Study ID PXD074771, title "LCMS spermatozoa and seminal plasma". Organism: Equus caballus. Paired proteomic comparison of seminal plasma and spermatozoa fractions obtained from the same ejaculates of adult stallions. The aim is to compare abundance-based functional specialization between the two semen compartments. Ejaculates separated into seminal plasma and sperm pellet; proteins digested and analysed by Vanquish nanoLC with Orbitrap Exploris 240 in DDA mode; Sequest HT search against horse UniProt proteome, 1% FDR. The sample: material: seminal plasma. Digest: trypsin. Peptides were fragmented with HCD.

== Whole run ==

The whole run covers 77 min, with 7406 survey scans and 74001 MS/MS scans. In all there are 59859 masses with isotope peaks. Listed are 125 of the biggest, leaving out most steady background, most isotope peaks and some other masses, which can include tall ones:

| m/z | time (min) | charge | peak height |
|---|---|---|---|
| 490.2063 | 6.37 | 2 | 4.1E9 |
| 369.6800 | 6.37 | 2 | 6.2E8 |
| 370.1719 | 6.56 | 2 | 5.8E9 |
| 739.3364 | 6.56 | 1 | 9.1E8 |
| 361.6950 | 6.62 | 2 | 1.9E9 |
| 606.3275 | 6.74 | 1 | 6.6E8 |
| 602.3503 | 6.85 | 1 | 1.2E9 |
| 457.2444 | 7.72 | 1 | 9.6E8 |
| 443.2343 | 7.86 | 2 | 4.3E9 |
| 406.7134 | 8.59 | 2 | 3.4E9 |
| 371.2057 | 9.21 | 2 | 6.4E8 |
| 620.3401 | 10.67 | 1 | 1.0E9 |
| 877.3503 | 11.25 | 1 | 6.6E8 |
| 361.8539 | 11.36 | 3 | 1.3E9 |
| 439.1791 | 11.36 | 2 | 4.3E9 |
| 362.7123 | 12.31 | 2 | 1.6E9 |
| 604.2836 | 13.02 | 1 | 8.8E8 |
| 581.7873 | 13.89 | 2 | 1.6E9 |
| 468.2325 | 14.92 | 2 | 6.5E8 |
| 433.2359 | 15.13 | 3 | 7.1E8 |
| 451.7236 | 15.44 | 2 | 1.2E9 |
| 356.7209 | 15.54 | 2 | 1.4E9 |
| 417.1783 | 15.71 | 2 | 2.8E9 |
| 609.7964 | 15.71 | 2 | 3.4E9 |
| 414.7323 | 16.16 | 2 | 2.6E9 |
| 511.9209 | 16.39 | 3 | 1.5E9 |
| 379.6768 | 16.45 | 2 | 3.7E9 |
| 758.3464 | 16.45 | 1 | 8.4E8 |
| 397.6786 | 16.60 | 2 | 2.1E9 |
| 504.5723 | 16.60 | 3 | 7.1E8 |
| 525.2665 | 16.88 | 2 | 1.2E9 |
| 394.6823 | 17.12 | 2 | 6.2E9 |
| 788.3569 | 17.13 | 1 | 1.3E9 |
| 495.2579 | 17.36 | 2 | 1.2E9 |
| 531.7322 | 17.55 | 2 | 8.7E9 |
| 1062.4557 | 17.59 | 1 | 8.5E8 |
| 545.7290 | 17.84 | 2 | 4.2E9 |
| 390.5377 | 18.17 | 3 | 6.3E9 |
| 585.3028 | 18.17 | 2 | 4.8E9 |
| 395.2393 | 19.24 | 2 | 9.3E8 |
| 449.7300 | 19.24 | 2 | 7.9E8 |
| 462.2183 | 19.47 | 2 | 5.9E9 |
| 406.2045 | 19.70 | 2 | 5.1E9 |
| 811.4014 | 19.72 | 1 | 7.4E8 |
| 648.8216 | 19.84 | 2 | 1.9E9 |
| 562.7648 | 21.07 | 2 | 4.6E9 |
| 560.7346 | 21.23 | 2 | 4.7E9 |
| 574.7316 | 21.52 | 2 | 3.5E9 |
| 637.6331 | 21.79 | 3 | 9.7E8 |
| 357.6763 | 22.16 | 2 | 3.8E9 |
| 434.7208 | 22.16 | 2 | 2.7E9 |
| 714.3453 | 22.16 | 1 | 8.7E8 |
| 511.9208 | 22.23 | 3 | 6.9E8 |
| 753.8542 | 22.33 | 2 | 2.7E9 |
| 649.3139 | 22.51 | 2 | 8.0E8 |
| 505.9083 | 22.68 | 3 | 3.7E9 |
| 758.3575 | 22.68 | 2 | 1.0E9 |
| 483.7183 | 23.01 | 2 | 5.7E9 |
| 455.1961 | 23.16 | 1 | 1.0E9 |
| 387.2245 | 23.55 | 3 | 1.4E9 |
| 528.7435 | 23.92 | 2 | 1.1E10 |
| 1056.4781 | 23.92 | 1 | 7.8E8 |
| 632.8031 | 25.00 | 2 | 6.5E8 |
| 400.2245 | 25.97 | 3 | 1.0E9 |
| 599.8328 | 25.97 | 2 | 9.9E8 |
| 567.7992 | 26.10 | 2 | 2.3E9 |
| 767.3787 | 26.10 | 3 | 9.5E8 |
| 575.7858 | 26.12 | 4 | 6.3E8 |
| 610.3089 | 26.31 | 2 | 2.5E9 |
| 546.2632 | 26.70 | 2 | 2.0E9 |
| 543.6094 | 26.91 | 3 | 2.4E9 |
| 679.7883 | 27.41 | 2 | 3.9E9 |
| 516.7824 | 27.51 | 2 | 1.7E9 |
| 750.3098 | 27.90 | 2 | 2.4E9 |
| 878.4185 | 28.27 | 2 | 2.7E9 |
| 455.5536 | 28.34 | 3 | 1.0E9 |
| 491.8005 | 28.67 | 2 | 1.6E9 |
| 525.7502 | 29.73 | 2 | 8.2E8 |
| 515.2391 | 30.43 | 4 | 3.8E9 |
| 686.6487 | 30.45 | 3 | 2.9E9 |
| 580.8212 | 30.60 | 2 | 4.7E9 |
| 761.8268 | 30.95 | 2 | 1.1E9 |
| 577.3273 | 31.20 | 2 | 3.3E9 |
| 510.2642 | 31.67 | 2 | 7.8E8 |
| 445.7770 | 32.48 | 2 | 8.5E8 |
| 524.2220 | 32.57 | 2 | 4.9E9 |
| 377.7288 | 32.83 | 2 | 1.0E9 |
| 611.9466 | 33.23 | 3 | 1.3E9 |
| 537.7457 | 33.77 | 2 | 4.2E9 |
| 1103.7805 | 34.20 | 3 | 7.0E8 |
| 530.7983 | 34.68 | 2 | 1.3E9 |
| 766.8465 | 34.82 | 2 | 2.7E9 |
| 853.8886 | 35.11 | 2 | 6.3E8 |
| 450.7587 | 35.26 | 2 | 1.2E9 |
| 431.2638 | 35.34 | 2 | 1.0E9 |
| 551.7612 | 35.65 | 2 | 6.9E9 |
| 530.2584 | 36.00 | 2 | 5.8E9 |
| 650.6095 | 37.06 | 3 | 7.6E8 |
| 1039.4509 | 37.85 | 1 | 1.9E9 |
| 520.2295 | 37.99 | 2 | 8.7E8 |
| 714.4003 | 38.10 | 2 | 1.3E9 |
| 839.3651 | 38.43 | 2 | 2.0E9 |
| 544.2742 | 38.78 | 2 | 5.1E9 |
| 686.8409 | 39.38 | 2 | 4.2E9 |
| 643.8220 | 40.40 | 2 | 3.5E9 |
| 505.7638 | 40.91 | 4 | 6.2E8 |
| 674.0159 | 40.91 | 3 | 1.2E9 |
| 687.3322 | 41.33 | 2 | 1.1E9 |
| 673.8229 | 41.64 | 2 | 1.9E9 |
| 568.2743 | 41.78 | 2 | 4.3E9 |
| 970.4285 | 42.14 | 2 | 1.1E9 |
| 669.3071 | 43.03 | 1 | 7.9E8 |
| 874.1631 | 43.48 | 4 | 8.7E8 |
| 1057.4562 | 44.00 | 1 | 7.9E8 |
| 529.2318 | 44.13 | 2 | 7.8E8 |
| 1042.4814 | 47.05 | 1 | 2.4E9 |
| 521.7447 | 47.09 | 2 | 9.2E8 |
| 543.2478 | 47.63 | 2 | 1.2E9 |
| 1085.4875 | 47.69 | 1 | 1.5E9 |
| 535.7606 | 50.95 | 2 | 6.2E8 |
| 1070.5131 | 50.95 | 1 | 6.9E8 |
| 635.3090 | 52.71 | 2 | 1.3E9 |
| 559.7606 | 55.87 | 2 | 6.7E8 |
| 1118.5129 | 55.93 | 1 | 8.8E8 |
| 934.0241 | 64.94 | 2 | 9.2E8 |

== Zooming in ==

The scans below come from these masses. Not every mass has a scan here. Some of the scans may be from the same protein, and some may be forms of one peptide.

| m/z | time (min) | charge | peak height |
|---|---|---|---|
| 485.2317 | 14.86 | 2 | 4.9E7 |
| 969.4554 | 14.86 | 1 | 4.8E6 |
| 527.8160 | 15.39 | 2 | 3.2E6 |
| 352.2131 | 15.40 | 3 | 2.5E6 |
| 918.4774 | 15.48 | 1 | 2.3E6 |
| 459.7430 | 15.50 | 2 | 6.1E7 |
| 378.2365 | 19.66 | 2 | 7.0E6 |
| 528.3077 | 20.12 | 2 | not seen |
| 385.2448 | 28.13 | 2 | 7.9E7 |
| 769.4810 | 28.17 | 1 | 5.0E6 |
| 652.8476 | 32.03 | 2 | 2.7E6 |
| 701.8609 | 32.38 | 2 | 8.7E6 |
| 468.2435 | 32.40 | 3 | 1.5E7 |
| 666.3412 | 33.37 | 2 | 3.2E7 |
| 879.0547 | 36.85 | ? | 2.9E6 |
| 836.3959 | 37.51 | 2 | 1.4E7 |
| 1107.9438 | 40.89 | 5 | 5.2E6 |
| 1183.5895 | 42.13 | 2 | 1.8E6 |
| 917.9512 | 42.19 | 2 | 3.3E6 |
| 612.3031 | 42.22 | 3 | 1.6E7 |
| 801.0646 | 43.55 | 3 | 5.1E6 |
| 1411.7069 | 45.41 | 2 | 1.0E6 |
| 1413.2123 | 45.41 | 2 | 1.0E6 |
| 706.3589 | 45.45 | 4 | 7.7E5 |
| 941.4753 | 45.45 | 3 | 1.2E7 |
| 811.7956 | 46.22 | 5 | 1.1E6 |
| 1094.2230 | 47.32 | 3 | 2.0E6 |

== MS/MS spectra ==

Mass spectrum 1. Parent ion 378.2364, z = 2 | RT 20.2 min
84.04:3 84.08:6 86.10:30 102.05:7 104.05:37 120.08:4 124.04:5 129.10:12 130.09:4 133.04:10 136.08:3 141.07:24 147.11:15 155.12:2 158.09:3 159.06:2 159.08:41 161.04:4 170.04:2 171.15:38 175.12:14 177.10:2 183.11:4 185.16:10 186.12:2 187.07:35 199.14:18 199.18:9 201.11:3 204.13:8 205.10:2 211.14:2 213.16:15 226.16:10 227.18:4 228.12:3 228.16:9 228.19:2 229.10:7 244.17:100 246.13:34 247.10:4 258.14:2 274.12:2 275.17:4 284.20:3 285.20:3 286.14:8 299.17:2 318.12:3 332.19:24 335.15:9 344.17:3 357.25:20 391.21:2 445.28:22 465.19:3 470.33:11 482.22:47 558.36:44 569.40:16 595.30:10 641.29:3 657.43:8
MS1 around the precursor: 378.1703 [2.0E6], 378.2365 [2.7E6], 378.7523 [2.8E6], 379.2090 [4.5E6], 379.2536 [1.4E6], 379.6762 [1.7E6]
Best candidate: GEVIIPK
Conf.: 98%
Source protein: Hexosyltransferase (B3GNT2, F6XBJ7)
Peak labels:
84.04: E-H2O immonium
84.08: K-NH3 immonium
86.10: L/I immonium
102.05: E immonium
129.10: y1-H2O
130.09: y1-NH3
147.11: y1
159.08: a2
187.07: b2
226.16: y2-H2O
244.17: y2
258.14: a3
285.20: y5 2+
286.14: b3
357.25: y3
470.33: y4
569.40: y5

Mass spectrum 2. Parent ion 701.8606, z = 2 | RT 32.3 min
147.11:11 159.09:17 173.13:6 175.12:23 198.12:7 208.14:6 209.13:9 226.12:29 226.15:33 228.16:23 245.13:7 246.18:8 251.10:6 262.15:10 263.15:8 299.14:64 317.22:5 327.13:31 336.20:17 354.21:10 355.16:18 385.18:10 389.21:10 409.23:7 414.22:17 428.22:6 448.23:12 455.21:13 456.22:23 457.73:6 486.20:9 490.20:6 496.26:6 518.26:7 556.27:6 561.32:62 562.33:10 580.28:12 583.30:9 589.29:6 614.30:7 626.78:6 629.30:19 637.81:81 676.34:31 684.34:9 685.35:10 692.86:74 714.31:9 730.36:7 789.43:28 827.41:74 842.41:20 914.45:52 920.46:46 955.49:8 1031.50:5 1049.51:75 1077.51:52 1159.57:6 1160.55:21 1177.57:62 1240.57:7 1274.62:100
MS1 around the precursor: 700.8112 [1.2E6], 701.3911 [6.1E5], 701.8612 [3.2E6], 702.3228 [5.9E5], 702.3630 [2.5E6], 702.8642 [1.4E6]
Best candidate: KPQEMIDIWSR
Conf.: 99%
Source protein: Hexosyltransferase (B3GNT2, F6XBJ7)
Peak labels:
159.09: W immonium
175.12: y1
198.12: int(PQ-CO)
208.14: b2-H2O
209.13: b2-NH3
226.12: int(PQ)
226.15: b2
245.13: y2-NH3
262.15: y2
299.14: b5-NH3 2+
336.20: b3-H2O
354.21: b3
355.16: int(PQE)
448.23: y3
486.20: int(PQEM)
561.32: y4
580.28: y9-H2O 2+
589.29: y9 2+
614.30: b5
629.30: y10-NH3 2+
637.81: y10 2+
676.34: y5
692.86: p-H2O 2+
714.31: int(PQEMID)
789.43: y6
842.41: b7
920.46: y7
955.49: b8
1031.50: y8-H2O
1049.51: y8
1159.57: y9-H2O
1160.55: y9-NH3
1177.57: y9
1274.62: y10

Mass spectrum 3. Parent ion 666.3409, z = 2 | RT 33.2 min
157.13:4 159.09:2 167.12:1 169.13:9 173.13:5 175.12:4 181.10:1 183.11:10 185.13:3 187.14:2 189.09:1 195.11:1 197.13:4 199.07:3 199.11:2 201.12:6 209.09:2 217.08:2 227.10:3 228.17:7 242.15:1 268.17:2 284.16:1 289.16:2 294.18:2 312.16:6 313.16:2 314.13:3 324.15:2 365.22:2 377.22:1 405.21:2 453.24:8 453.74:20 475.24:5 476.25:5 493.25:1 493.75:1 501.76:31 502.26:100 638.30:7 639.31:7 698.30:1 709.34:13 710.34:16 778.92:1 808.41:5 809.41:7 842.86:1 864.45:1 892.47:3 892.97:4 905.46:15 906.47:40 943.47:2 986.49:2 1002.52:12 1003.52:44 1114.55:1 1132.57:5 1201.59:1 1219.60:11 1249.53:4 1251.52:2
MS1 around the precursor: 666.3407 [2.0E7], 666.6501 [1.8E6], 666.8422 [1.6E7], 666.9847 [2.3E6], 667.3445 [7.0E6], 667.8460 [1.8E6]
Best candidate: ISEPPVAYWNR
Conf.: 99%
Source protein: Hexosyltransferase (B3GNT2, F6XBJ7)
Peak labels:
159.09: W immonium
173.13: a2
175.12: y1
183.11: b2-H2O
201.12: b2
268.17: int(PVA)
289.16: y2
294.18: int(PPV)
312.16: b3-H2O
314.13: int(SEP)
365.22: int(PPVA)
453.24: y7 2+
475.24: y3
493.25: y8-NH3 2+
493.75: y8-NH3 2+ 13C
501.76: y8 2+
638.30: y4
709.34: y5
808.41: y6
905.46: y7
1002.52: y8

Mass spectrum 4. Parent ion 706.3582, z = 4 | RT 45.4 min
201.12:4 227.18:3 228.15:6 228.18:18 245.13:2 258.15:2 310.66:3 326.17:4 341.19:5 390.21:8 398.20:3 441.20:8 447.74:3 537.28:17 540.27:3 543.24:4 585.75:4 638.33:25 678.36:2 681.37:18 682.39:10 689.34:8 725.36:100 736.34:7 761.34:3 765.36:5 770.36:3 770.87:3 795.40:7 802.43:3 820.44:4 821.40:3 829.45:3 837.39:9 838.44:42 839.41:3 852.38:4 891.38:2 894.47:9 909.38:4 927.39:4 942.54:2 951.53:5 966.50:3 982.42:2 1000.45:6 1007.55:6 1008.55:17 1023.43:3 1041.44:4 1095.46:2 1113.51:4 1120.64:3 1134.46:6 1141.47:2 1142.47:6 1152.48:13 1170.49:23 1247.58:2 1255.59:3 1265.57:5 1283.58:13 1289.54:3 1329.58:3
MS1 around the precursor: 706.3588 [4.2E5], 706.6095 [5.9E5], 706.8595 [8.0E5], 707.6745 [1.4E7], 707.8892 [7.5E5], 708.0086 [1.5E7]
Best candidate: LHSITDQVLLYPIDDVYTGMC[+57.0215]LQK
Conf.: 90%
Source protein: Hexosyltransferase (B3GNT2, F6XBJ7)
Peak labels:
258.15: y2-NH3
398.20: b7 2+
447.74: b8 2+
736.34: y6
761.34: y13-H2O 2+
770.36: y13 2+
795.40: b7
837.39: y7
894.47: b8
1000.45: y8
1007.55: b9
1120.64: b10
1329.58: y11

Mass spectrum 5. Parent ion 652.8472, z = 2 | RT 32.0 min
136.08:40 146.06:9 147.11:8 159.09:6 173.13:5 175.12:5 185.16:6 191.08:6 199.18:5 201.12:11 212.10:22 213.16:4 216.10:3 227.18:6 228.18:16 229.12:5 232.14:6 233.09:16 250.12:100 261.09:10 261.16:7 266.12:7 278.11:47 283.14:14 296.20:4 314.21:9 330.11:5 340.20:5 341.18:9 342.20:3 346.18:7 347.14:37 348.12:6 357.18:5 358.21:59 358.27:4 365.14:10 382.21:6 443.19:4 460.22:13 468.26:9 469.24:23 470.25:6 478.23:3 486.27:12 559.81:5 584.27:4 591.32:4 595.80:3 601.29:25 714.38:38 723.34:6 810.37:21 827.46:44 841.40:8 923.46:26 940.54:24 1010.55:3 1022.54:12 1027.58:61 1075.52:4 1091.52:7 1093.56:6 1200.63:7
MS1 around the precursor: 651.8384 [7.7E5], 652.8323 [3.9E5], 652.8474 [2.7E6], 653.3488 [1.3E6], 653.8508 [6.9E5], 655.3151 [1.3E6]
Best candidate: NYSLLIDQPNK
Conf.: 99%
Source protein: Hexosyltransferase (B3GNT2, F6XBJ7)
Peak labels:
136.08: Y immonium
147.11: y1
173.13: int(SL-CO)
199.18: int(LL-CO)
201.12: int(SL)
212.10: int(PN)
227.18: int(LL)
229.12: int(ID)
250.12: a2
261.09: b2-NH3
261.16: y2
278.11: b2
296.20: int(SLL-H2O)
314.21: int(SLL)
340.20: y3-H2O
342.20: int(LID)
347.14: b3-H2O
357.18: int(IDQ)
358.21: y3
460.22: b4-H2O
468.26: y4-H2O
469.24: y4-NH3
478.23: b4
486.27: y4
584.27: y5-NH3
591.32: b5
601.29: y5
714.38: y6
827.46: y7
940.54: y8
1010.55: y9-NH3
1027.58: y9

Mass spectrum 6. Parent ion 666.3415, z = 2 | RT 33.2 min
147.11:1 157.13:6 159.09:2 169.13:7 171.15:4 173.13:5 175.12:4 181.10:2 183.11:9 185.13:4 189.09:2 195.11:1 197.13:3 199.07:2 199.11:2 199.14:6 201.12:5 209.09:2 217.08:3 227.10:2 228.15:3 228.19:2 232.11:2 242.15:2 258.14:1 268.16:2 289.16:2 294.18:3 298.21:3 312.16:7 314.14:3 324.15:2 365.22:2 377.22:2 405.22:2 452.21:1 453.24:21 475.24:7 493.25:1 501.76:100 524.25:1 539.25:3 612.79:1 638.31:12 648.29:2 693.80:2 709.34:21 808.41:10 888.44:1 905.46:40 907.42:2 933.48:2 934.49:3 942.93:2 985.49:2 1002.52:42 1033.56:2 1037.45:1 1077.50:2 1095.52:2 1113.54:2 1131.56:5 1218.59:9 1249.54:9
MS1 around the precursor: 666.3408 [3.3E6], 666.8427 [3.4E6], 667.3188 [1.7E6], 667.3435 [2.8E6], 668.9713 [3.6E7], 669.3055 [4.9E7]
The same precursor as scan 3 and at about the same time. Shared peaks include scan 3's y3, y4, y5, y6, y7, y7 2+, y8 and y8 2+.
Best candidate: ISEPPVAYWNR
Conf.: 99%
Source protein: Hexosyltransferase (B3GNT2, F6XBJ7)
Peak labels:
159.09: W immonium
169.13: int(PV-CO)
173.13: a2
175.12: y1
183.11: b2-H2O
189.09: int(SE-CO)
195.11: int(PP)
197.13: int(PV)
199.07: int(SE-H2O)
199.11: int(EP-CO)
201.12: b2
209.09: int(EP-H2O)
217.08: int(SE)
227.10: int(EP)
268.16: int(PVA)
289.16: y2
294.18: int(PPV)
312.16: b3-H2O
314.14: int(SEP)
365.22: int(PPVA)
453.24: y7 2+
475.24: y3
493.25: y8-NH3 2+
501.76: y8 2+
638.31: y4
709.34: y5
808.41: y6
888.44: y7-NH3
905.46: y7
985.49: y8-NH3
1002.52: y8
1131.56: y9
1218.59: y10
Likely interfering peptide: LALQWHPDNFQNEEEK/3 at m/z 666.65, with y1 147.11, b2 185.13, b3 298.21, y5 648.29, y8 1037.45, y10 1249.54

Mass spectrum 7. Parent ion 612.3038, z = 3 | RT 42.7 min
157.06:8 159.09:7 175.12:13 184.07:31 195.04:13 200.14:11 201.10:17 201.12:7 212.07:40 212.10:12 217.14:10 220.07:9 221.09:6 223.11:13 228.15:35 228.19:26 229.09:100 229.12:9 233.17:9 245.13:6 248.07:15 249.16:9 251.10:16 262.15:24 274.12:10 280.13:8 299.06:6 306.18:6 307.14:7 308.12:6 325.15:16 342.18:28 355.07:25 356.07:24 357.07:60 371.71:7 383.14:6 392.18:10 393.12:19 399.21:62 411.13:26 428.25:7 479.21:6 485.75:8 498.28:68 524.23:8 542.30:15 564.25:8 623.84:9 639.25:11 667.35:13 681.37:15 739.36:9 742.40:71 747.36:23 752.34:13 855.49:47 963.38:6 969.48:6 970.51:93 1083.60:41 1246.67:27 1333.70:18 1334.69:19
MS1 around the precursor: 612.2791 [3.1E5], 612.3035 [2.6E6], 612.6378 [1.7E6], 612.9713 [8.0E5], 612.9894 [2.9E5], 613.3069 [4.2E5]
Best candidate: NNIC[+57.0215]SYLDLMLVHSR
Conf.: 99%
Source protein: Hexosyltransferase (B3GNT2, F6XBJ7)
Peak labels:
175.12: y1
201.10: a2
201.12: int(LD-CO)
212.07: b2-NH3
217.14: int(LM-CO)
220.07: int(C[+57.0215]S-CO)
223.11: int(SY-CO)
229.09: b2
229.12: int(LD)
245.13: int(LM)
248.07: int(C[+57.0215]S)
251.10: int(SY)
262.15: y2
274.12: int(IC[+57.0215])
306.18: y5 2+
325.15: b3-NH3
342.18: b3
371.71: y6 2+
392.18: int(YLD)
393.12: int(C[+57.0215]SY-H2O)
399.21: y3
411.13: int(C[+57.0215]SY)
428.25: y7 2+
479.21: int(SYLD)
498.28: y4
542.30: y9 2+
623.84: y10 2+
667.35: y11 2+
742.40: y6
747.36: y12 2+
855.49: y7
970.51: y8
1083.60: y9
1246.67: y10
1333.70: y11
1334.69: y11 13C

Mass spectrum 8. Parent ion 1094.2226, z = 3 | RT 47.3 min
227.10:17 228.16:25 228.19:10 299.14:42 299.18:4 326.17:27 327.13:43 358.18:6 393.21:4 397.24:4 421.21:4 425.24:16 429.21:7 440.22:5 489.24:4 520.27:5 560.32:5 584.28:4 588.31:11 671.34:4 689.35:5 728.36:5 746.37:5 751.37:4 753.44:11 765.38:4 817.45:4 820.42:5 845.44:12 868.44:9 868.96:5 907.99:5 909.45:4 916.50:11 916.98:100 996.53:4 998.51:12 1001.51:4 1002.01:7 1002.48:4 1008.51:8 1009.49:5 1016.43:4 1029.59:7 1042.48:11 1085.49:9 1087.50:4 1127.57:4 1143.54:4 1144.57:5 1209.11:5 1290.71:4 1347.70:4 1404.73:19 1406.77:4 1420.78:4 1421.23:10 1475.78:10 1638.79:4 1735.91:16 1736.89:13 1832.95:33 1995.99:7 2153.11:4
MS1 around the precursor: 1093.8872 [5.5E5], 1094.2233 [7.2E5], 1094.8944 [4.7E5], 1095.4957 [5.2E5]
Best candidate: YYIPEVVYTGVYPPYAGGGGFLYSGHLALR as its M+1 isotope
Conf.: 90%
Source protein: Hexosyltransferase (B3GNT2, F6XBJ7)
Peak labels:
227.10: int(PE)
228.16: y4-NH3 2+
299.14: a2
326.17: int(PEV)
327.13: b2
358.18: int(YPP)
421.21: int(VYTG)
425.24: int(PEVV)
429.21: int(PPYA)
440.22: b3
588.31: int(PEVVY)
689.35: int(PEVVYT)
753.44: y7
765.38: b6
868.44: y17 2+
907.99: y18-H2O 2+
916.50: y8
916.98: y18 2+
998.51: y19 2+
1009.49: b8-H2O
1029.59: y9
1290.71: y12
1347.70: y13
1404.73: y14
1475.78: y15
1735.91: y17
1832.95: y18
1995.99: y19

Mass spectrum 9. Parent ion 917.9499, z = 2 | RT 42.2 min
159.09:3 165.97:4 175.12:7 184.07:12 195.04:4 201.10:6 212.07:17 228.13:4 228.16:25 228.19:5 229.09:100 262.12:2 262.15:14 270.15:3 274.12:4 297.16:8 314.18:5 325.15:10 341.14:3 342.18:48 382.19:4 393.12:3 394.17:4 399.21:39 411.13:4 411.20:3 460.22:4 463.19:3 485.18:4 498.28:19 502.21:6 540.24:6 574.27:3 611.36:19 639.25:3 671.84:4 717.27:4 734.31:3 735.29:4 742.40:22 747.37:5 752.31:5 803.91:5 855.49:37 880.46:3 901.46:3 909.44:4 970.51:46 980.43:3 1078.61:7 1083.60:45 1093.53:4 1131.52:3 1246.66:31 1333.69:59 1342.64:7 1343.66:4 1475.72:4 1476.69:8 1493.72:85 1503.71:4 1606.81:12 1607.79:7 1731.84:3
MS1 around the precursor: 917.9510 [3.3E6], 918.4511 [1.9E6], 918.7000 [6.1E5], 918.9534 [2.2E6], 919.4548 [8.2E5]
The same neutral mass as scan 7, in a different charge state and at about the same time. Recurring here: scan 7's y4, y6, y7, y8, y9, y10, y11 and y12 2+.
Best candidate: NNIC[+57.0215]SYLDLMLVHSR
Conf.: 99%
Source protein: Hexosyltransferase (B3GNT2, F6XBJ7)
Peak labels:
175.12: y1
201.10: a2
212.07: b2-NH3
228.13: int(NI)
229.09: b2
262.15: y2
274.12: int(IC[+57.0215])
314.18: a3
325.15: b3-NH3
342.18: b3
382.19: y3-NH3
393.12: int(C[+57.0215]SY-H2O)
399.21: y3
411.13: int(C[+57.0215]SY)
485.18: b4-NH3
498.28: y4
502.21: b4
611.36: y5
742.40: y6
747.37: y12 2+
752.31: b6
803.91: y13 2+
855.49: y7
909.44: p-NH3 2+
970.51: y8
1083.60: y9
1246.66: y10
1333.69: y11
1475.72: y12-H2O
1476.69: y12-NH3
1493.72: y12
1606.81: y13

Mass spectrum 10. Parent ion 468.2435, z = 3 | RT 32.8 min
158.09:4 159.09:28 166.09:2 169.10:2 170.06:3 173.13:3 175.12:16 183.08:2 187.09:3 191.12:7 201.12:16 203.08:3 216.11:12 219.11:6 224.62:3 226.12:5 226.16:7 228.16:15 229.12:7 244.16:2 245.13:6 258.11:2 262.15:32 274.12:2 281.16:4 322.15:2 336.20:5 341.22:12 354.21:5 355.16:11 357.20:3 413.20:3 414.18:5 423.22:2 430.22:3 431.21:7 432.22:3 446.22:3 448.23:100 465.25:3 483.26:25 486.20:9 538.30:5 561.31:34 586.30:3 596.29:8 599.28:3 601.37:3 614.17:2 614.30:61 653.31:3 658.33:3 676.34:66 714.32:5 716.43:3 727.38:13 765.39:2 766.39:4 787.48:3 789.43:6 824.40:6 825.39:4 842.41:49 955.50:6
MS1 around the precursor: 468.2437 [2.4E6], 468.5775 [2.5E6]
The same neutral mass as scan 2, at another charge. Shared peaks include that scan's b7, b8, y1, y2, y3, y4, y5 and y6.
Best candidate: KPQEMIDIWSR
Conf.: 99%
Source protein: Hexosyltransferase (B3GNT2, F6XBJ7)
Peak labels:
158.09: y1-NH3
159.09: W immonium
169.10: b3-NH3 2+
175.12: y1
201.12: int(ID-CO)
216.11: y3-NH3 2+
224.62: y3 2+
226.12: int(PQ)
226.16: b2
229.12: int(ID)
245.13: y2-NH3
258.11: int(QE)
262.15: y2
274.12: int(WS)
281.16: y4 2+
336.20: b3-H2O
354.21: b3
355.16: int(PQE)
413.20: b7-NH3 2+
430.22: y3-H2O
431.21: y3-NH3
448.23: y3
465.25: b4-H2O
483.26: b4
486.20: int(PQEM)
561.31: y4
586.30: a5
596.29: b5-H2O
614.30: b5
658.33: y5-H2O
676.34: y5
714.32: int(PQEMID)
727.38: b6
789.43: y6
824.40: b7-H2O
842.41: b7
955.50: b8

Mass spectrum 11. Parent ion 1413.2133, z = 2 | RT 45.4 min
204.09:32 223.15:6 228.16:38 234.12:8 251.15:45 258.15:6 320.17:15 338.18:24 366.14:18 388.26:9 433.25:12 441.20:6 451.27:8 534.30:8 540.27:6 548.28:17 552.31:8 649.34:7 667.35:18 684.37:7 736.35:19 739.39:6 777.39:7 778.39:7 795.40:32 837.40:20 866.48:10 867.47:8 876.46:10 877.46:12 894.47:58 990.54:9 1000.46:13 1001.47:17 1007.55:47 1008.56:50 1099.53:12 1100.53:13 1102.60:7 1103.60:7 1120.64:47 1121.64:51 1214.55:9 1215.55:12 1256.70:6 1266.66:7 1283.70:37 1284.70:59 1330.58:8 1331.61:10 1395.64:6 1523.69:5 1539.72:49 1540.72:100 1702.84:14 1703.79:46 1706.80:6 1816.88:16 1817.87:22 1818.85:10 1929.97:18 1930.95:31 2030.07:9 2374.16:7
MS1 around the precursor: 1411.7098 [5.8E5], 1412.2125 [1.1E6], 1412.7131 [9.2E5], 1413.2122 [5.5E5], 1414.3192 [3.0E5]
Best candidate: LHSITDQVLLYPIDDVYTGMC[+57.0215]LQK as its M+3 isotope
Conf.: 99%
Source protein: Hexosyltransferase (B3GNT2, F6XBJ7)
Peak labels:
223.15: a2
251.15: b2
258.15: y2-NH3
320.17: b3-H2O
338.18: b3
388.26: y3
433.25: b4-H2O
441.20: int(PIDD)
451.27: b4
534.30: b5-H2O
540.27: int(PIDDV)
548.28: y4
552.31: b5
649.34: b6-H2O
667.35: b6
736.35: y6
777.39: b7-H2O
778.39: b7-H2O 13C
795.40: b7
837.40: y7
876.46: b8-H2O
894.47: b8
1000.46: y8
1001.47: y8 13C
1007.55: b9
1008.56: b9 13C
1099.53: y9
1100.53: y9 13C
1103.60: b10-NH3
1120.64: b10
1121.64: b10 13C
1214.55: y10
1215.55: y10 13C
1283.70: b11
1284.70: b11 13C
1539.72: y13
1540.72: y13 13C

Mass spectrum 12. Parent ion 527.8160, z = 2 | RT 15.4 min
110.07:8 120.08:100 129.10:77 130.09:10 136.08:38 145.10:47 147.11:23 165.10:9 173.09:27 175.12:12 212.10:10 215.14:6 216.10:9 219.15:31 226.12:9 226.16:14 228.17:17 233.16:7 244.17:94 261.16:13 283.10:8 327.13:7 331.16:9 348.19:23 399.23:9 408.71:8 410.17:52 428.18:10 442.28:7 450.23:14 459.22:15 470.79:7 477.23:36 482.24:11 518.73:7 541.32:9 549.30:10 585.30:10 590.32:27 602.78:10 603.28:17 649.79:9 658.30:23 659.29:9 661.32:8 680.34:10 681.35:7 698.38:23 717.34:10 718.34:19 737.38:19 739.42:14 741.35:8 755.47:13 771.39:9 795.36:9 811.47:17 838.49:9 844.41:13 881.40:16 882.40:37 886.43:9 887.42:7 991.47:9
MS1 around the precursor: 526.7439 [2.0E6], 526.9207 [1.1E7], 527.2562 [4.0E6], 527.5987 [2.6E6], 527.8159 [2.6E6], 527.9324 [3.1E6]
Compared with scan 1, the neutral mass is about 299.16 Da heavier. The peaks in common include scan 1's y1 and y2. Shifted by that mass: that scan's b3 to 585.30 (b6 here).
Best candidate: NGKGEVIIPK
Conf.: 99%
Source protein: Hexosyltransferase (B3GNT2, F6XBJ7)
Peak labels:
129.10: y1-H2O
130.09: y1-NH3
147.11: y1
226.16: y2-H2O
244.17: y2
442.28: y8 2+
470.79: y9 2+
585.30: b6
681.35: b7-NH3
698.38: b7
755.47: y7
811.47: b8
Likely interfering peptide: VKKDDEEFIESNK/3 at m/z 527.60, with b2 228.17, y2 261.16, y3 348.19, y4 477.23, y5 590.32, y6 737.38, b7 844.41, b8 991.47

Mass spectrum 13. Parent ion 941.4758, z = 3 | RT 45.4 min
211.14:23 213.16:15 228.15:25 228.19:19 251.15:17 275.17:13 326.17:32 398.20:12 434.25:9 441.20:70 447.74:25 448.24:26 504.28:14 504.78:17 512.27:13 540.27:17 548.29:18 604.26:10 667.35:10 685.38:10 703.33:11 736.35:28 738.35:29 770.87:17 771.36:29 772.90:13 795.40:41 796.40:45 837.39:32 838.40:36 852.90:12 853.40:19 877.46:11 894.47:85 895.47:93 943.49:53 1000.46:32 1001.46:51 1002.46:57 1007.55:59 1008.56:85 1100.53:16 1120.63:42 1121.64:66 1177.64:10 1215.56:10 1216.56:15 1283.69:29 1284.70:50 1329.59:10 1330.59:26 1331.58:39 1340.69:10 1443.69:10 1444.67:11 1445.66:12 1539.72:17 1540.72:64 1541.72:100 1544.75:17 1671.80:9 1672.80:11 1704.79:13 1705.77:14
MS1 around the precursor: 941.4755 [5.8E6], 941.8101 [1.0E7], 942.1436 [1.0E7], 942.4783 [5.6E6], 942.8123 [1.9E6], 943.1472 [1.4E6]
Same neutral mass as scan 4, at another charge and at about the same time. The peaks in common include that scan's b8, b8 2+, b9, b10, y6, y7, y8 and y11.
Best candidate: LHSITDQVLLYPIDDVYTGMC[+57.0215]LQK
Conf.: 99%
Source protein: Hexosyltransferase (B3GNT2, F6XBJ7)
Peak labels:
251.15: b2
275.17: y2
326.17: int(PID)
398.20: b7 2+
441.20: int(PIDD)
447.74: b8 2+
448.24: b8 2+ 13C
504.28: b9 2+
540.27: int(PIDDV)
548.29: y4
667.35: b6
703.33: int(PIDDVY)
736.35: y6
795.40: b7
837.39: y7
877.46: b8-NH3
894.47: b8
895.47: b8 13C
1000.46: y8
1007.55: b9
1120.63: b10
1283.69: b11
1329.59: y11
1539.72: y13

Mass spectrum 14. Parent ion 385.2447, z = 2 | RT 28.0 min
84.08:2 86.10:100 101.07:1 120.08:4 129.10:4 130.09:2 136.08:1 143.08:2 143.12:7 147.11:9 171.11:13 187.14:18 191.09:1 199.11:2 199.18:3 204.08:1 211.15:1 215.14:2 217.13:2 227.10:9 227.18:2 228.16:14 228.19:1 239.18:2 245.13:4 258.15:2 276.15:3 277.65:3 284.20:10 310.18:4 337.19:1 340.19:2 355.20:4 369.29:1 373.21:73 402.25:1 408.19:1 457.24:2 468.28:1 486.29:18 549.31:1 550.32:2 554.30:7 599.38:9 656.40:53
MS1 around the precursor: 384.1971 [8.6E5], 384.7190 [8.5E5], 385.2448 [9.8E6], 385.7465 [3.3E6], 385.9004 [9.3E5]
Best candidate: LGLLPEK
Conf.: 99%
Source protein: Hexosyltransferase (B3GNT2, F6XBJ7)
Peak labels:
84.08: K-NH3 immonium
86.10: L/I immonium
129.10: y1-H2O
130.09: y1-NH3
143.12: a2
147.11: y1
171.11: b2
199.11: int(PE-CO)
199.18: int(LL-CO)
211.15: int(LP)
227.10: int(PE)
227.18: int(LL)
258.15: y2-H2O
276.15: y2
284.20: b3
340.19: int(LPE)
355.20: y3-H2O
373.21: y3
468.28: y4-H2O
486.29: y4
599.38: y5
656.40: y6

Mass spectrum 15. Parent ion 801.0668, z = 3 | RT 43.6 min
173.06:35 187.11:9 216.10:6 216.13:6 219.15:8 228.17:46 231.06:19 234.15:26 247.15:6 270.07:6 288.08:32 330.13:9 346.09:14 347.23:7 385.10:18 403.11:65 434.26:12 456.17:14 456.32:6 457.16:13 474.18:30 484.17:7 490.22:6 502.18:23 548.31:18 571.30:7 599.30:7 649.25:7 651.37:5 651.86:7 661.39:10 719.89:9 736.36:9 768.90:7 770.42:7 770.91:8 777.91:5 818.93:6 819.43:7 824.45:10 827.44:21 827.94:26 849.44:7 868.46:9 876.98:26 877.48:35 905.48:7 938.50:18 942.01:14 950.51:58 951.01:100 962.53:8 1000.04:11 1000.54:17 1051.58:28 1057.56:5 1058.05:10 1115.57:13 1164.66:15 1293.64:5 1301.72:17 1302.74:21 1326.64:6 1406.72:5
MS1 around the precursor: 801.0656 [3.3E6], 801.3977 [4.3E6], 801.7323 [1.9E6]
Best candidate: GDDDVFVNTHHILNYLNSLSK
Conf.: 99%
Source protein: Hexosyltransferase (B3GNT2, F6XBJ7)
Peak labels:
173.06: b2
216.10: int(NT)
216.13: y2-H2O
219.15: int(VF-CO)
231.06: int(DD)
234.15: y2
247.15: int(VF)
270.07: b3-H2O
288.08: b3
330.13: int(DDV)
346.09: int(DDD)
347.23: y3
385.10: b4-H2O
403.11: b4
434.26: y4
474.18: a5
484.17: b5-H2O
490.22: int(NTHH)
502.18: b5
548.31: y5
649.25: b6
651.37: y11 2+
651.86: y11 2+ 13C
661.39: y6
719.89: y12 2+
770.42: y13 2+
770.91: y13 2+ 13C
818.93: y14-NH3 2+
819.43: y14-NH3 2+ 13C
824.45: y7
827.44: y14 2+
827.94: y14 2+ 13C
868.46: y15-NH3 2+
876.98: y15 2+
877.48: y15 2+ 13C
938.50: y8
950.51: y16 2+
951.01: y16 2+ 13C
1000.04: y17 2+
1000.54: y17 2+ 13C
1051.58: y9
1057.56: y18 2+
1164.66: y10
1301.72: y11
1302.74: y11 13C

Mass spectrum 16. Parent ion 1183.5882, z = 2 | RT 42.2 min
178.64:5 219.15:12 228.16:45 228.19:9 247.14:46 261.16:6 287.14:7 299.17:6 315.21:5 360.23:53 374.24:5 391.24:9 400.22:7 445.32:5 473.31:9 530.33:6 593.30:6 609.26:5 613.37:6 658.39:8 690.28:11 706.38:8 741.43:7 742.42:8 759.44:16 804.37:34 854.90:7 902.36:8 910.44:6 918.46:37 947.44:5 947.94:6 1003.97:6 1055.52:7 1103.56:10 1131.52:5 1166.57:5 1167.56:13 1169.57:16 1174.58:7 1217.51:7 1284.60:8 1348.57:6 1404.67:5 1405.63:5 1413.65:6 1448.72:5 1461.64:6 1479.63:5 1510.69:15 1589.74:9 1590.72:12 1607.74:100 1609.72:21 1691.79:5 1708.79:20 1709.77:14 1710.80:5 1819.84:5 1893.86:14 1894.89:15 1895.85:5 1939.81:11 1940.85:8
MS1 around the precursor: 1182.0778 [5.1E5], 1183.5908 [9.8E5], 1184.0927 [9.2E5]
Best candidate: VFLLGQTPPEDNHPDLSDMLK
Conf.: 99%
Source protein: Hexosyltransferase (B3GNT2, F6XBJ7)
Peak labels:
219.15: a2
247.14: b2
261.16: int(FL)
287.14: int(GQT)
299.17: int(LGQ)
360.23: b3
374.24: int(FLL)
391.24: y3
400.22: int(LGQT)
445.32: a4
473.31: b4
530.33: b5
593.30: y5
658.39: b6
690.28: int(PPEDNH)
706.38: y6
741.43: b7-H2O
742.42: b7-NH3
759.44: b7
804.37: y14 2+
854.90: y15 2+
918.46: y8
947.44: y17 2+
947.94: y17 2+ 13C
1003.97: y18 2+
1055.52: y9
1169.57: y10
1174.58: p-H2O 2+
1284.60: y11
1413.65: y12
1448.72: b13
1510.69: y13
1589.74: y14-H2O
1590.72: y14-NH3
1607.74: y14
1708.79: y15
1819.84: y16-NH3
1893.86: y17

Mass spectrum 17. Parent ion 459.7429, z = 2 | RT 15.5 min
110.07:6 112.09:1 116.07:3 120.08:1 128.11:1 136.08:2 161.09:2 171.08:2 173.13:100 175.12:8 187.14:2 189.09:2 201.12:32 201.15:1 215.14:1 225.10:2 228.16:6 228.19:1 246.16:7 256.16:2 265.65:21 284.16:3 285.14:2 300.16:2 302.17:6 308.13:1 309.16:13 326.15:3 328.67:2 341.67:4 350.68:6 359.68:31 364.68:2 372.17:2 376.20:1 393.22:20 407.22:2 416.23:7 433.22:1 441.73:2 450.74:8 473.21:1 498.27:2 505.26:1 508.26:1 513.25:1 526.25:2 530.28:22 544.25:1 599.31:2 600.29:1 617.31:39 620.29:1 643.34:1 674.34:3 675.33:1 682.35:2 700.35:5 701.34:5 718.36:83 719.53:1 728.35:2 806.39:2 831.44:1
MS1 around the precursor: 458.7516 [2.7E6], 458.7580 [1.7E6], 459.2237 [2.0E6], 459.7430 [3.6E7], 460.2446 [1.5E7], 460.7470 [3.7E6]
Best candidate: SLTSHFAR
Conf.: 99%
Source protein: Hexosyltransferase (B3GNT2, F6XBJ7)
Peak labels:
110.07: H immonium
112.09: R-NH3 immonium
120.08: F immonium
161.09: int(TS-CO)
171.08: int(TS-H2O)
173.13: a2
175.12: y1
187.14: int(LT-CO)
189.09: int(TS)
201.12: b2
215.14: int(LT)
225.10: int(SH)
246.16: y2
265.65: y4 2+
284.16: b3-H2O
285.14: int(HF)
300.16: y5-H2O 2+
302.17: b3
308.13: int(TSH-H2O)
309.16: y5 2+
326.15: int(TSH)
350.68: y6-H2O 2+
359.68: y6 2+
372.17: int(SHF)
376.20: y3-NH3
393.22: y3
407.22: y7-H2O 2+
416.23: y7 2+
450.74: p-H2O 2+
473.21: int(TSHF)
508.26: b5-H2O
513.25: y4-NH3
530.28: y4
599.31: y5-H2O
600.29: y5-NH3
617.31: y5
700.35: y6-H2O
701.34: y6-NH3
718.36: y6
831.44: y7

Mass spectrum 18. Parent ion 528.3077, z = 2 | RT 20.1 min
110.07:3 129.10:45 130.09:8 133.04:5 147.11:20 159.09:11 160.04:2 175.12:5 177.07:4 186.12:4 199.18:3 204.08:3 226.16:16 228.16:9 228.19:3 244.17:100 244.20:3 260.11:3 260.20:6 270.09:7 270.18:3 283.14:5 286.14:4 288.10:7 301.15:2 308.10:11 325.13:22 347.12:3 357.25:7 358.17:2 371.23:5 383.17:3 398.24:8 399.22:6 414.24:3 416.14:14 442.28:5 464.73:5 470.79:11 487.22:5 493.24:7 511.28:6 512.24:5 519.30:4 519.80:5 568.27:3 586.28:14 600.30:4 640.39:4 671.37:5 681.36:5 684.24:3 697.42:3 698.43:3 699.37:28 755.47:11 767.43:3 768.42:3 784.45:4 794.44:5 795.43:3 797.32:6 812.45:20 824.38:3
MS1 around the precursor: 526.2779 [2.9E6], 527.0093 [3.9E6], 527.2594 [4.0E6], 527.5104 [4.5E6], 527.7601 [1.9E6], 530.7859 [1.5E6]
Compared with scan 12, the neutral mass is about 0.98 Da heavier. Recurring here: that scan's y1, y2, y7, y8 2+ and y9 2+. Shifted by that mass: scan 12's b6 to 586.28, b7 to 699.37, b8 to 812.45.
Best candidate: N[+0.9840]GKGEVIIPK
Conf.: 99%
Source protein: Hexosyltransferase (B3GNT2, F6XBJ7)
Peak labels:
129.10: y1-H2O
130.09: y1-NH3
147.11: y1
186.12: int(GK)
226.16: y2-H2O
244.17: y2
283.14: b3-H2O
286.14: int(GEV)
301.15: b3
357.25: y3
358.17: b4
399.22: int(GEVI)
414.24: int(KGEV)
442.28: y8 2+
470.79: y9 2+
487.22: b5
519.30: p-H2O 2+
519.80: p-NH3 2+
568.27: b6-H2O
586.28: b6
671.37: a7
681.36: b7-H2O
699.37: b7
755.47: y7
784.45: a8
794.44: b8-H2O
795.43: b8-NH3
812.45: b8

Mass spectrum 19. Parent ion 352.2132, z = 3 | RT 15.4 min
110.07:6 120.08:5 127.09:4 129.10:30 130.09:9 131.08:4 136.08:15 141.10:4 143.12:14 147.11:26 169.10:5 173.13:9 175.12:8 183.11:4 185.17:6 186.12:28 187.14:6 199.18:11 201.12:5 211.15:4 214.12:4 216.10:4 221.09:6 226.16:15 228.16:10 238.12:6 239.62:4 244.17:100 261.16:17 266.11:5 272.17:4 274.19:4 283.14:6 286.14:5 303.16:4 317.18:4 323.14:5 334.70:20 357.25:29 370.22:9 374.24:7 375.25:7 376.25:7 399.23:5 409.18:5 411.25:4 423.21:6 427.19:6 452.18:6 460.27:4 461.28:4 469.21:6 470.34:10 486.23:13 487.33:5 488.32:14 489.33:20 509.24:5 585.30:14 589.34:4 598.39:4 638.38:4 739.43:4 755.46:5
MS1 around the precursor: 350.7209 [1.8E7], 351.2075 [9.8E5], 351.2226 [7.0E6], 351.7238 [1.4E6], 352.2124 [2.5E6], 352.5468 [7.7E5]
The same neutral mass as scan 12, in a different charge state and at about the same time. Shared peaks include scan 12's b6, y1, y2 and y7.
Best candidate: NGKGEVIIPK
Conf.: 99%
Source protein: Hexosyltransferase (B3GNT2, F6XBJ7)
Peak labels:
129.10: y1-H2O
130.09: y1-NH3
147.11: y1
226.16: y2-H2O
244.17: y2
272.17: a3
283.14: b3-NH3
286.14: int(GEV)
357.25: y3
469.21: b5-NH3
470.34: y4
486.23: b5
585.30: b6
755.46: y7

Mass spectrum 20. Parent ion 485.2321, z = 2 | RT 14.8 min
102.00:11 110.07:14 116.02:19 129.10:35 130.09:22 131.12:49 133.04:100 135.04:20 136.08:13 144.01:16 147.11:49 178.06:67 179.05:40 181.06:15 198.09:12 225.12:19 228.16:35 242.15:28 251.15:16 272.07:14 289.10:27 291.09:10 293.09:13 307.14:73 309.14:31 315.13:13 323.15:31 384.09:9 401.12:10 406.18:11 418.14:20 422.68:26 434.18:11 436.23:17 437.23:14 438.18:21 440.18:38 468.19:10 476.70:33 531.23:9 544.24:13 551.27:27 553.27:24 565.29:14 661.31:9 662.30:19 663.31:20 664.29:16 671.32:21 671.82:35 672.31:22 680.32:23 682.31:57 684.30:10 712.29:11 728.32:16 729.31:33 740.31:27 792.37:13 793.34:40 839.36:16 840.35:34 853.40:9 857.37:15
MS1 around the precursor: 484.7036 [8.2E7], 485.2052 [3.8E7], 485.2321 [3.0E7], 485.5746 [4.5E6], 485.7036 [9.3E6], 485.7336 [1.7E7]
Best candidate: LQNAHLNC[+57.0215]
Conf.: 90%
Source protein: Hexosyltransferase (B3GNT2, F6XBJ7)
Peak labels:
110.07: H immonium
133.04: C(cam) immonium
179.05: y1
225.12: b2-NH3
242.15: b2
293.09: y2
406.18: y3
728.32: y6
839.36: y7-NH3
Likely interfering peptide: C[+57.0215]QELMC[+57.0215]K/2 at m/z 484.70, with y1 147.11, b2 289.10, y2 307.14, b3 418.14, y3 438.18, b4 531.23, y4 551.27, y5 680.32

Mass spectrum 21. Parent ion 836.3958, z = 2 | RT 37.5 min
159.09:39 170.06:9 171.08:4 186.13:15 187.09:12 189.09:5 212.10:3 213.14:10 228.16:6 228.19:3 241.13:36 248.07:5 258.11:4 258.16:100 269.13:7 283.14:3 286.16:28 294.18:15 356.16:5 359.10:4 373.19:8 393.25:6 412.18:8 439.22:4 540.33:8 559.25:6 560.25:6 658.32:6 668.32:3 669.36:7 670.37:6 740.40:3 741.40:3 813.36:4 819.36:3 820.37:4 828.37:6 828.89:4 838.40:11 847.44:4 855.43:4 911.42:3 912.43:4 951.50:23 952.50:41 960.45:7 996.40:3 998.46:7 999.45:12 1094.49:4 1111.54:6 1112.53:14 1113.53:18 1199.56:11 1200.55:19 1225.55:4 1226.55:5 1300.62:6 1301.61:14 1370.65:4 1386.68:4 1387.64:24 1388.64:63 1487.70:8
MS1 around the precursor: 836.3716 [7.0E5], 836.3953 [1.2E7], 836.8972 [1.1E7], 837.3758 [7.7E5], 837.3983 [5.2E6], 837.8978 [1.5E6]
Best candidate: WVSTSC[+57.0215]PNAEFVFK
Conf.: 99%
Source protein: Hexosyltransferase (B3GNT2, F6XBJ7)
Peak labels:
159.09: W immonium
258.16: a2
283.14: int(PNA)
286.16: b2
294.18: y2
373.19: b3
393.25: y3
412.18: int(PNAE)
540.33: y4
559.25: int(PNAEF)
658.32: int(PNAEFV)
669.36: y5
740.40: y6
951.50: y8
1094.49: y9-NH3
1111.54: y9

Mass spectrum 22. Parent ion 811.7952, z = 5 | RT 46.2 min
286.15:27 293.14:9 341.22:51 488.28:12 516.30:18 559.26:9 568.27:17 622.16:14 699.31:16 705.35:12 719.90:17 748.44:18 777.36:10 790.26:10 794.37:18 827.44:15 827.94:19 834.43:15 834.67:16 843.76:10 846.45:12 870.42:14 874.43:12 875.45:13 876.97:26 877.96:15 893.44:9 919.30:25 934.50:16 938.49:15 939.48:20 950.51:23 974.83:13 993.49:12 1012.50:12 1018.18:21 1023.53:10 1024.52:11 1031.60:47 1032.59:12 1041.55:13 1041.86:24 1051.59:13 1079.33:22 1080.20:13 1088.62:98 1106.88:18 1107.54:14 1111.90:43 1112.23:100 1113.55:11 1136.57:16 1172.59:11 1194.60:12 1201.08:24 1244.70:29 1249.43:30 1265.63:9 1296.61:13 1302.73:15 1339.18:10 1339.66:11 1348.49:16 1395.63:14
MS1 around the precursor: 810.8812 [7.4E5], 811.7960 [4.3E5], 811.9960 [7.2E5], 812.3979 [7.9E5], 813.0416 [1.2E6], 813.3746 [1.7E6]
Best candidate: WVSTSC[+57.0215]PNAEFVFKGDDDVFVNTHHILNYLNSLSK as its M+1 isotope
Conf.: 90%
Source protein: Hexosyltransferase (B3GNT2, F6XBJ7)
Peak labels:
286.15: b2
719.90: y12 2+
827.44: y14 2+
827.94: y14 2+ 13C
843.76: y22 3+
876.97: y15 2+
938.49: y8
950.51: y16 2+
974.83: y25 3+
1051.59: y9
1111.90: y29 3+
1112.23: y29 3+ 13C
1172.59: y20 2+
1201.08: y21 2+

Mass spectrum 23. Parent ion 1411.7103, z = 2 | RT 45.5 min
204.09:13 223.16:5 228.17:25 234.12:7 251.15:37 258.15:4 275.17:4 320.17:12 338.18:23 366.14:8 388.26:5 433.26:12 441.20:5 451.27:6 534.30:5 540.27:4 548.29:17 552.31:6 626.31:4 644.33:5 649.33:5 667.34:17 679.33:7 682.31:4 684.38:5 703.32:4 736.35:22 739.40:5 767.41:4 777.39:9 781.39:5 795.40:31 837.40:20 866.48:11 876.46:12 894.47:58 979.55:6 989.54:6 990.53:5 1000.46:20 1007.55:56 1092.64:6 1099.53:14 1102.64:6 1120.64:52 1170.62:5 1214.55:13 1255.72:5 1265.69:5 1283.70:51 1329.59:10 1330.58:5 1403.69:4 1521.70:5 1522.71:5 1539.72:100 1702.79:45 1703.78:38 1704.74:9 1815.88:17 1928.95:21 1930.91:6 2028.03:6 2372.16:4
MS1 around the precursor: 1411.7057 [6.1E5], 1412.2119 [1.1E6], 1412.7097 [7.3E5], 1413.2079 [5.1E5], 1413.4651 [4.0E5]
The same neutral mass as scan 13, at another charge and at about the same time. The peaks in common include scan 13's b11, y2, y4, y6, y7, y8, y11 and y13.
Best candidate: LHSITDQVLLYPIDDVYTGMC[+57.0215]LQK
Conf.: 99%
Source protein: Hexosyltransferase (B3GNT2, F6XBJ7)
Peak labels:
223.16: a2
251.15: b2
258.15: y2-NH3
275.17: y2
320.17: b3-H2O
338.18: b3
388.26: y3
433.26: b4-H2O
441.20: int(PIDD)
451.27: b4
534.30: b5-H2O
540.27: int(PIDDV)
548.29: y4
552.31: b5
649.33: b6-H2O
667.34: b6
679.33: y5
736.35: y6
767.41: a7
777.39: b7-H2O
795.40: b7
837.40: y7
866.48: a8
876.46: b8-H2O
894.47: b8
979.55: a9
989.54: b9-H2O
990.53: b9-NH3
1000.46: y8
1007.55: b9
1092.64: a10
1099.53: y9
1102.64: b10-H2O
1120.64: b10
1214.55: y10
1265.69: b11-H2O
1283.70: b11
1329.59: y11
1521.70: y13-H2O
1522.71: y13-H2O 13C
1539.72: y13
1702.79: y14
1815.88: y15
1928.95: y16
2028.03: y17
2372.16: y20

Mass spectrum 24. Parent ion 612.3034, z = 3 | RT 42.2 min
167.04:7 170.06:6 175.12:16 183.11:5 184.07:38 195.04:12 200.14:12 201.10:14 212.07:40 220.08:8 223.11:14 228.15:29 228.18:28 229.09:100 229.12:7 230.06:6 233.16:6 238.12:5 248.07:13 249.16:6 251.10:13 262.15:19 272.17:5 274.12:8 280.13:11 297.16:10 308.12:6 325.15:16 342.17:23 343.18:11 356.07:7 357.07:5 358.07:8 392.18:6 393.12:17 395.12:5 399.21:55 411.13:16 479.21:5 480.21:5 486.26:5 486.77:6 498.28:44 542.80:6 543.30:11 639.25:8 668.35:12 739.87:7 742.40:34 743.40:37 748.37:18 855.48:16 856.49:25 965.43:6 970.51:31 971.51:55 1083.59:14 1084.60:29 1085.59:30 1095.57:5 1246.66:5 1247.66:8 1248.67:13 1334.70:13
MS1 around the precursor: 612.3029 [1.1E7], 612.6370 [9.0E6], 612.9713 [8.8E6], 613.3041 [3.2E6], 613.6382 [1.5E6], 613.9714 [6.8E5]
The same precursor as scan 7. Recurring here: that scan's y2, y3, y4, y6, y7, y8, y9 and y10.
Best candidate: NNIC[+57.0215]SYLDLMLVHSR
Conf.: 99%
Source protein: Hexosyltransferase (B3GNT2, F6XBJ7)
Peak labels:
175.12: y1
201.10: a2
212.07: b2-NH3
220.08: int(C[+57.0215]S-CO)
223.11: int(SY-CO)
229.09: b2
229.12: int(LD)
230.06: int(C[+57.0215]S-H2O)
248.07: int(C[+57.0215]S)
251.10: int(SY)
262.15: y2
274.12: int(IC[+57.0215])
325.15: b3-NH3
342.17: b3
392.18: int(YLD)
393.12: int(C[+57.0215]SY-H2O)
399.21: y3
411.13: int(C[+57.0215]SY)
479.21: int(SYLD)
498.28: y4
742.40: y6
855.48: y7
970.51: y8
1083.59: y9
1246.66: y10
1247.66: y10 13C

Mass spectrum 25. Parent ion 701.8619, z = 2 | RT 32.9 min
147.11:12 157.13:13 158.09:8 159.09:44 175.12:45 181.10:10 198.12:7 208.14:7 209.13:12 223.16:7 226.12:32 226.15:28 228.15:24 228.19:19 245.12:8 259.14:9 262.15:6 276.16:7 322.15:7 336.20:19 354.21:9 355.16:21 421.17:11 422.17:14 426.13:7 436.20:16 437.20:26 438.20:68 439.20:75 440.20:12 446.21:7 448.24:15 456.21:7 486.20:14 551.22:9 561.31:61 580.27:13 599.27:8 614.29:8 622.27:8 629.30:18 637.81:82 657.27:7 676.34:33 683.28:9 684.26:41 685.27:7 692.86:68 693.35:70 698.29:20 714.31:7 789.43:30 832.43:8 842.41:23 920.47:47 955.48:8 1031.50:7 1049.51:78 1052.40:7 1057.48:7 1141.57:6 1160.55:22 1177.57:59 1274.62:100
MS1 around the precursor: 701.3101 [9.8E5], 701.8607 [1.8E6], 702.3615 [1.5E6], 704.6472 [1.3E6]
Same neutral mass as scan 10, at another charge and at about the same time. Recurring here: that scan's b7, b8, y1, y2, y3, y4, y5 and y6.
Best candidate: KPQEMIDIWSR
Conf.: 99%
Source protein: Hexosyltransferase (B3GNT2, F6XBJ7)
Peak labels:
158.09: y1-NH3
159.09: W immonium
175.12: y1
198.12: int(PQ-CO)
208.14: b2-H2O
209.13: b2-NH3
226.12: int(PQ)
226.15: b2
245.12: y2-NH3
262.15: y2
336.20: b3-H2O
354.21: b3
355.16: int(PQE)
448.24: y3
486.20: int(PQEM)
561.31: y4
614.29: b5
629.30: y10-NH3 2+
637.81: y10 2+
676.34: y5
692.86: p-H2O 2+
693.35: p-NH3 2+
714.31: int(PQEMID)
789.43: y6
842.41: b7
920.47: y7
955.48: b8
1031.50: y8-H2O
1049.51: y8
1141.57: b9
1160.55: y9-NH3
1177.57: y9
1274.62: y10

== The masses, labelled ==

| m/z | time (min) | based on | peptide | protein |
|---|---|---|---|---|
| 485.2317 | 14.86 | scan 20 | LQNAHLNC[+57.0215] | B3GNT2 |
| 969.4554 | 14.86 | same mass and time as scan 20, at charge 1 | LQNAHLNC[+57.0215] | B3GNT2 |
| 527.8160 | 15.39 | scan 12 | NGKGEVIIPK | B3GNT2 |
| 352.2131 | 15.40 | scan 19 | NGKGEVIIPK | B3GNT2 |
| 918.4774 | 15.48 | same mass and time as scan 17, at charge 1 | SLTSHFAR | B3GNT2 |
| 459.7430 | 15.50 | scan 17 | SLTSHFAR | B3GNT2 |
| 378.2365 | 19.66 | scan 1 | GEVIIPK | B3GNT2 |
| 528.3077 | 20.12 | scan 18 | N[+0.9840]GKGEVIIPK | B3GNT2 |
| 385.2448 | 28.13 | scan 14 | LGLLPEK | B3GNT2 |
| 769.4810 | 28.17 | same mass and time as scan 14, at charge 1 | LGLLPEK | B3GNT2 |
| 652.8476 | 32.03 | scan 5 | NYSLLIDQPNK | B3GNT2 |
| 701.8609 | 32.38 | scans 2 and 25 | KPQEMIDIWSR | B3GNT2 |
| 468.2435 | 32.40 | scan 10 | KPQEMIDIWSR | B3GNT2 |
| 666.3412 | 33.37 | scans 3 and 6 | ISEPPVAYWNR | B3GNT2 |
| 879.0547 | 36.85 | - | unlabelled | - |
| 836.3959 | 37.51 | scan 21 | WVSTSC[+57.0215]PNAEFVFK | B3GNT2 |
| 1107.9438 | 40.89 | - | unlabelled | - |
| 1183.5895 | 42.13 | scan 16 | VFLLGQTPPEDNHPDLSDMLK | B3GNT2 |
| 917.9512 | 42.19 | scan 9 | NNIC[+57.0215]SYLDLMLVHSR | B3GNT2 |
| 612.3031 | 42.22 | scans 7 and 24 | NNIC[+57.0215]SYLDLMLVHSR | B3GNT2 |
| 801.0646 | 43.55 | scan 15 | GDDDVFVNTHHILNYLNSLSK | B3GNT2 |
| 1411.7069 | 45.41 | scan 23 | LHSITDQVLLYPIDDVYTGMC[+57.0215]LQK | B3GNT2 |
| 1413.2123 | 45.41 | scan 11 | LHSITDQVLLYPIDDVYTGMC[+57.0215]LQK as its M+3 isotope | B3GNT2 |
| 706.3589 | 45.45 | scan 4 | LHSITDQVLLYPIDDVYTGMC[+57.0215]LQK | B3GNT2 |
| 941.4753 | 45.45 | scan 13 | LHSITDQVLLYPIDDVYTGMC[+57.0215]LQK | B3GNT2 |
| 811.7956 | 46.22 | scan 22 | WVSTSC[+57.0215]PNAEFVFKGDDDVFVNTHHILNYLNSLSK as its M+1 isotope | B3GNT2 |
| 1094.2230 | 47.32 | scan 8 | YYIPEVVYTGVYPPYAGGGGFLYSGHLALR as its M+1 isotope | B3GNT2 |

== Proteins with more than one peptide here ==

- Scans 1, 2, 3, 4, 5, 6, 7, 8, 9, 10, 11, 12, 13, 14, 15, 16, 17, 18, 19, 20, 21, 22, 23, 24 and 25: 15 peptides of Hexosyltransferase (B3GNT2, F6XBJ7). These scans cover residues 36-45, 51-61, 127-137, 150-157, 179-199, 230-264, 289-349 and 364-397 of its 397 residues.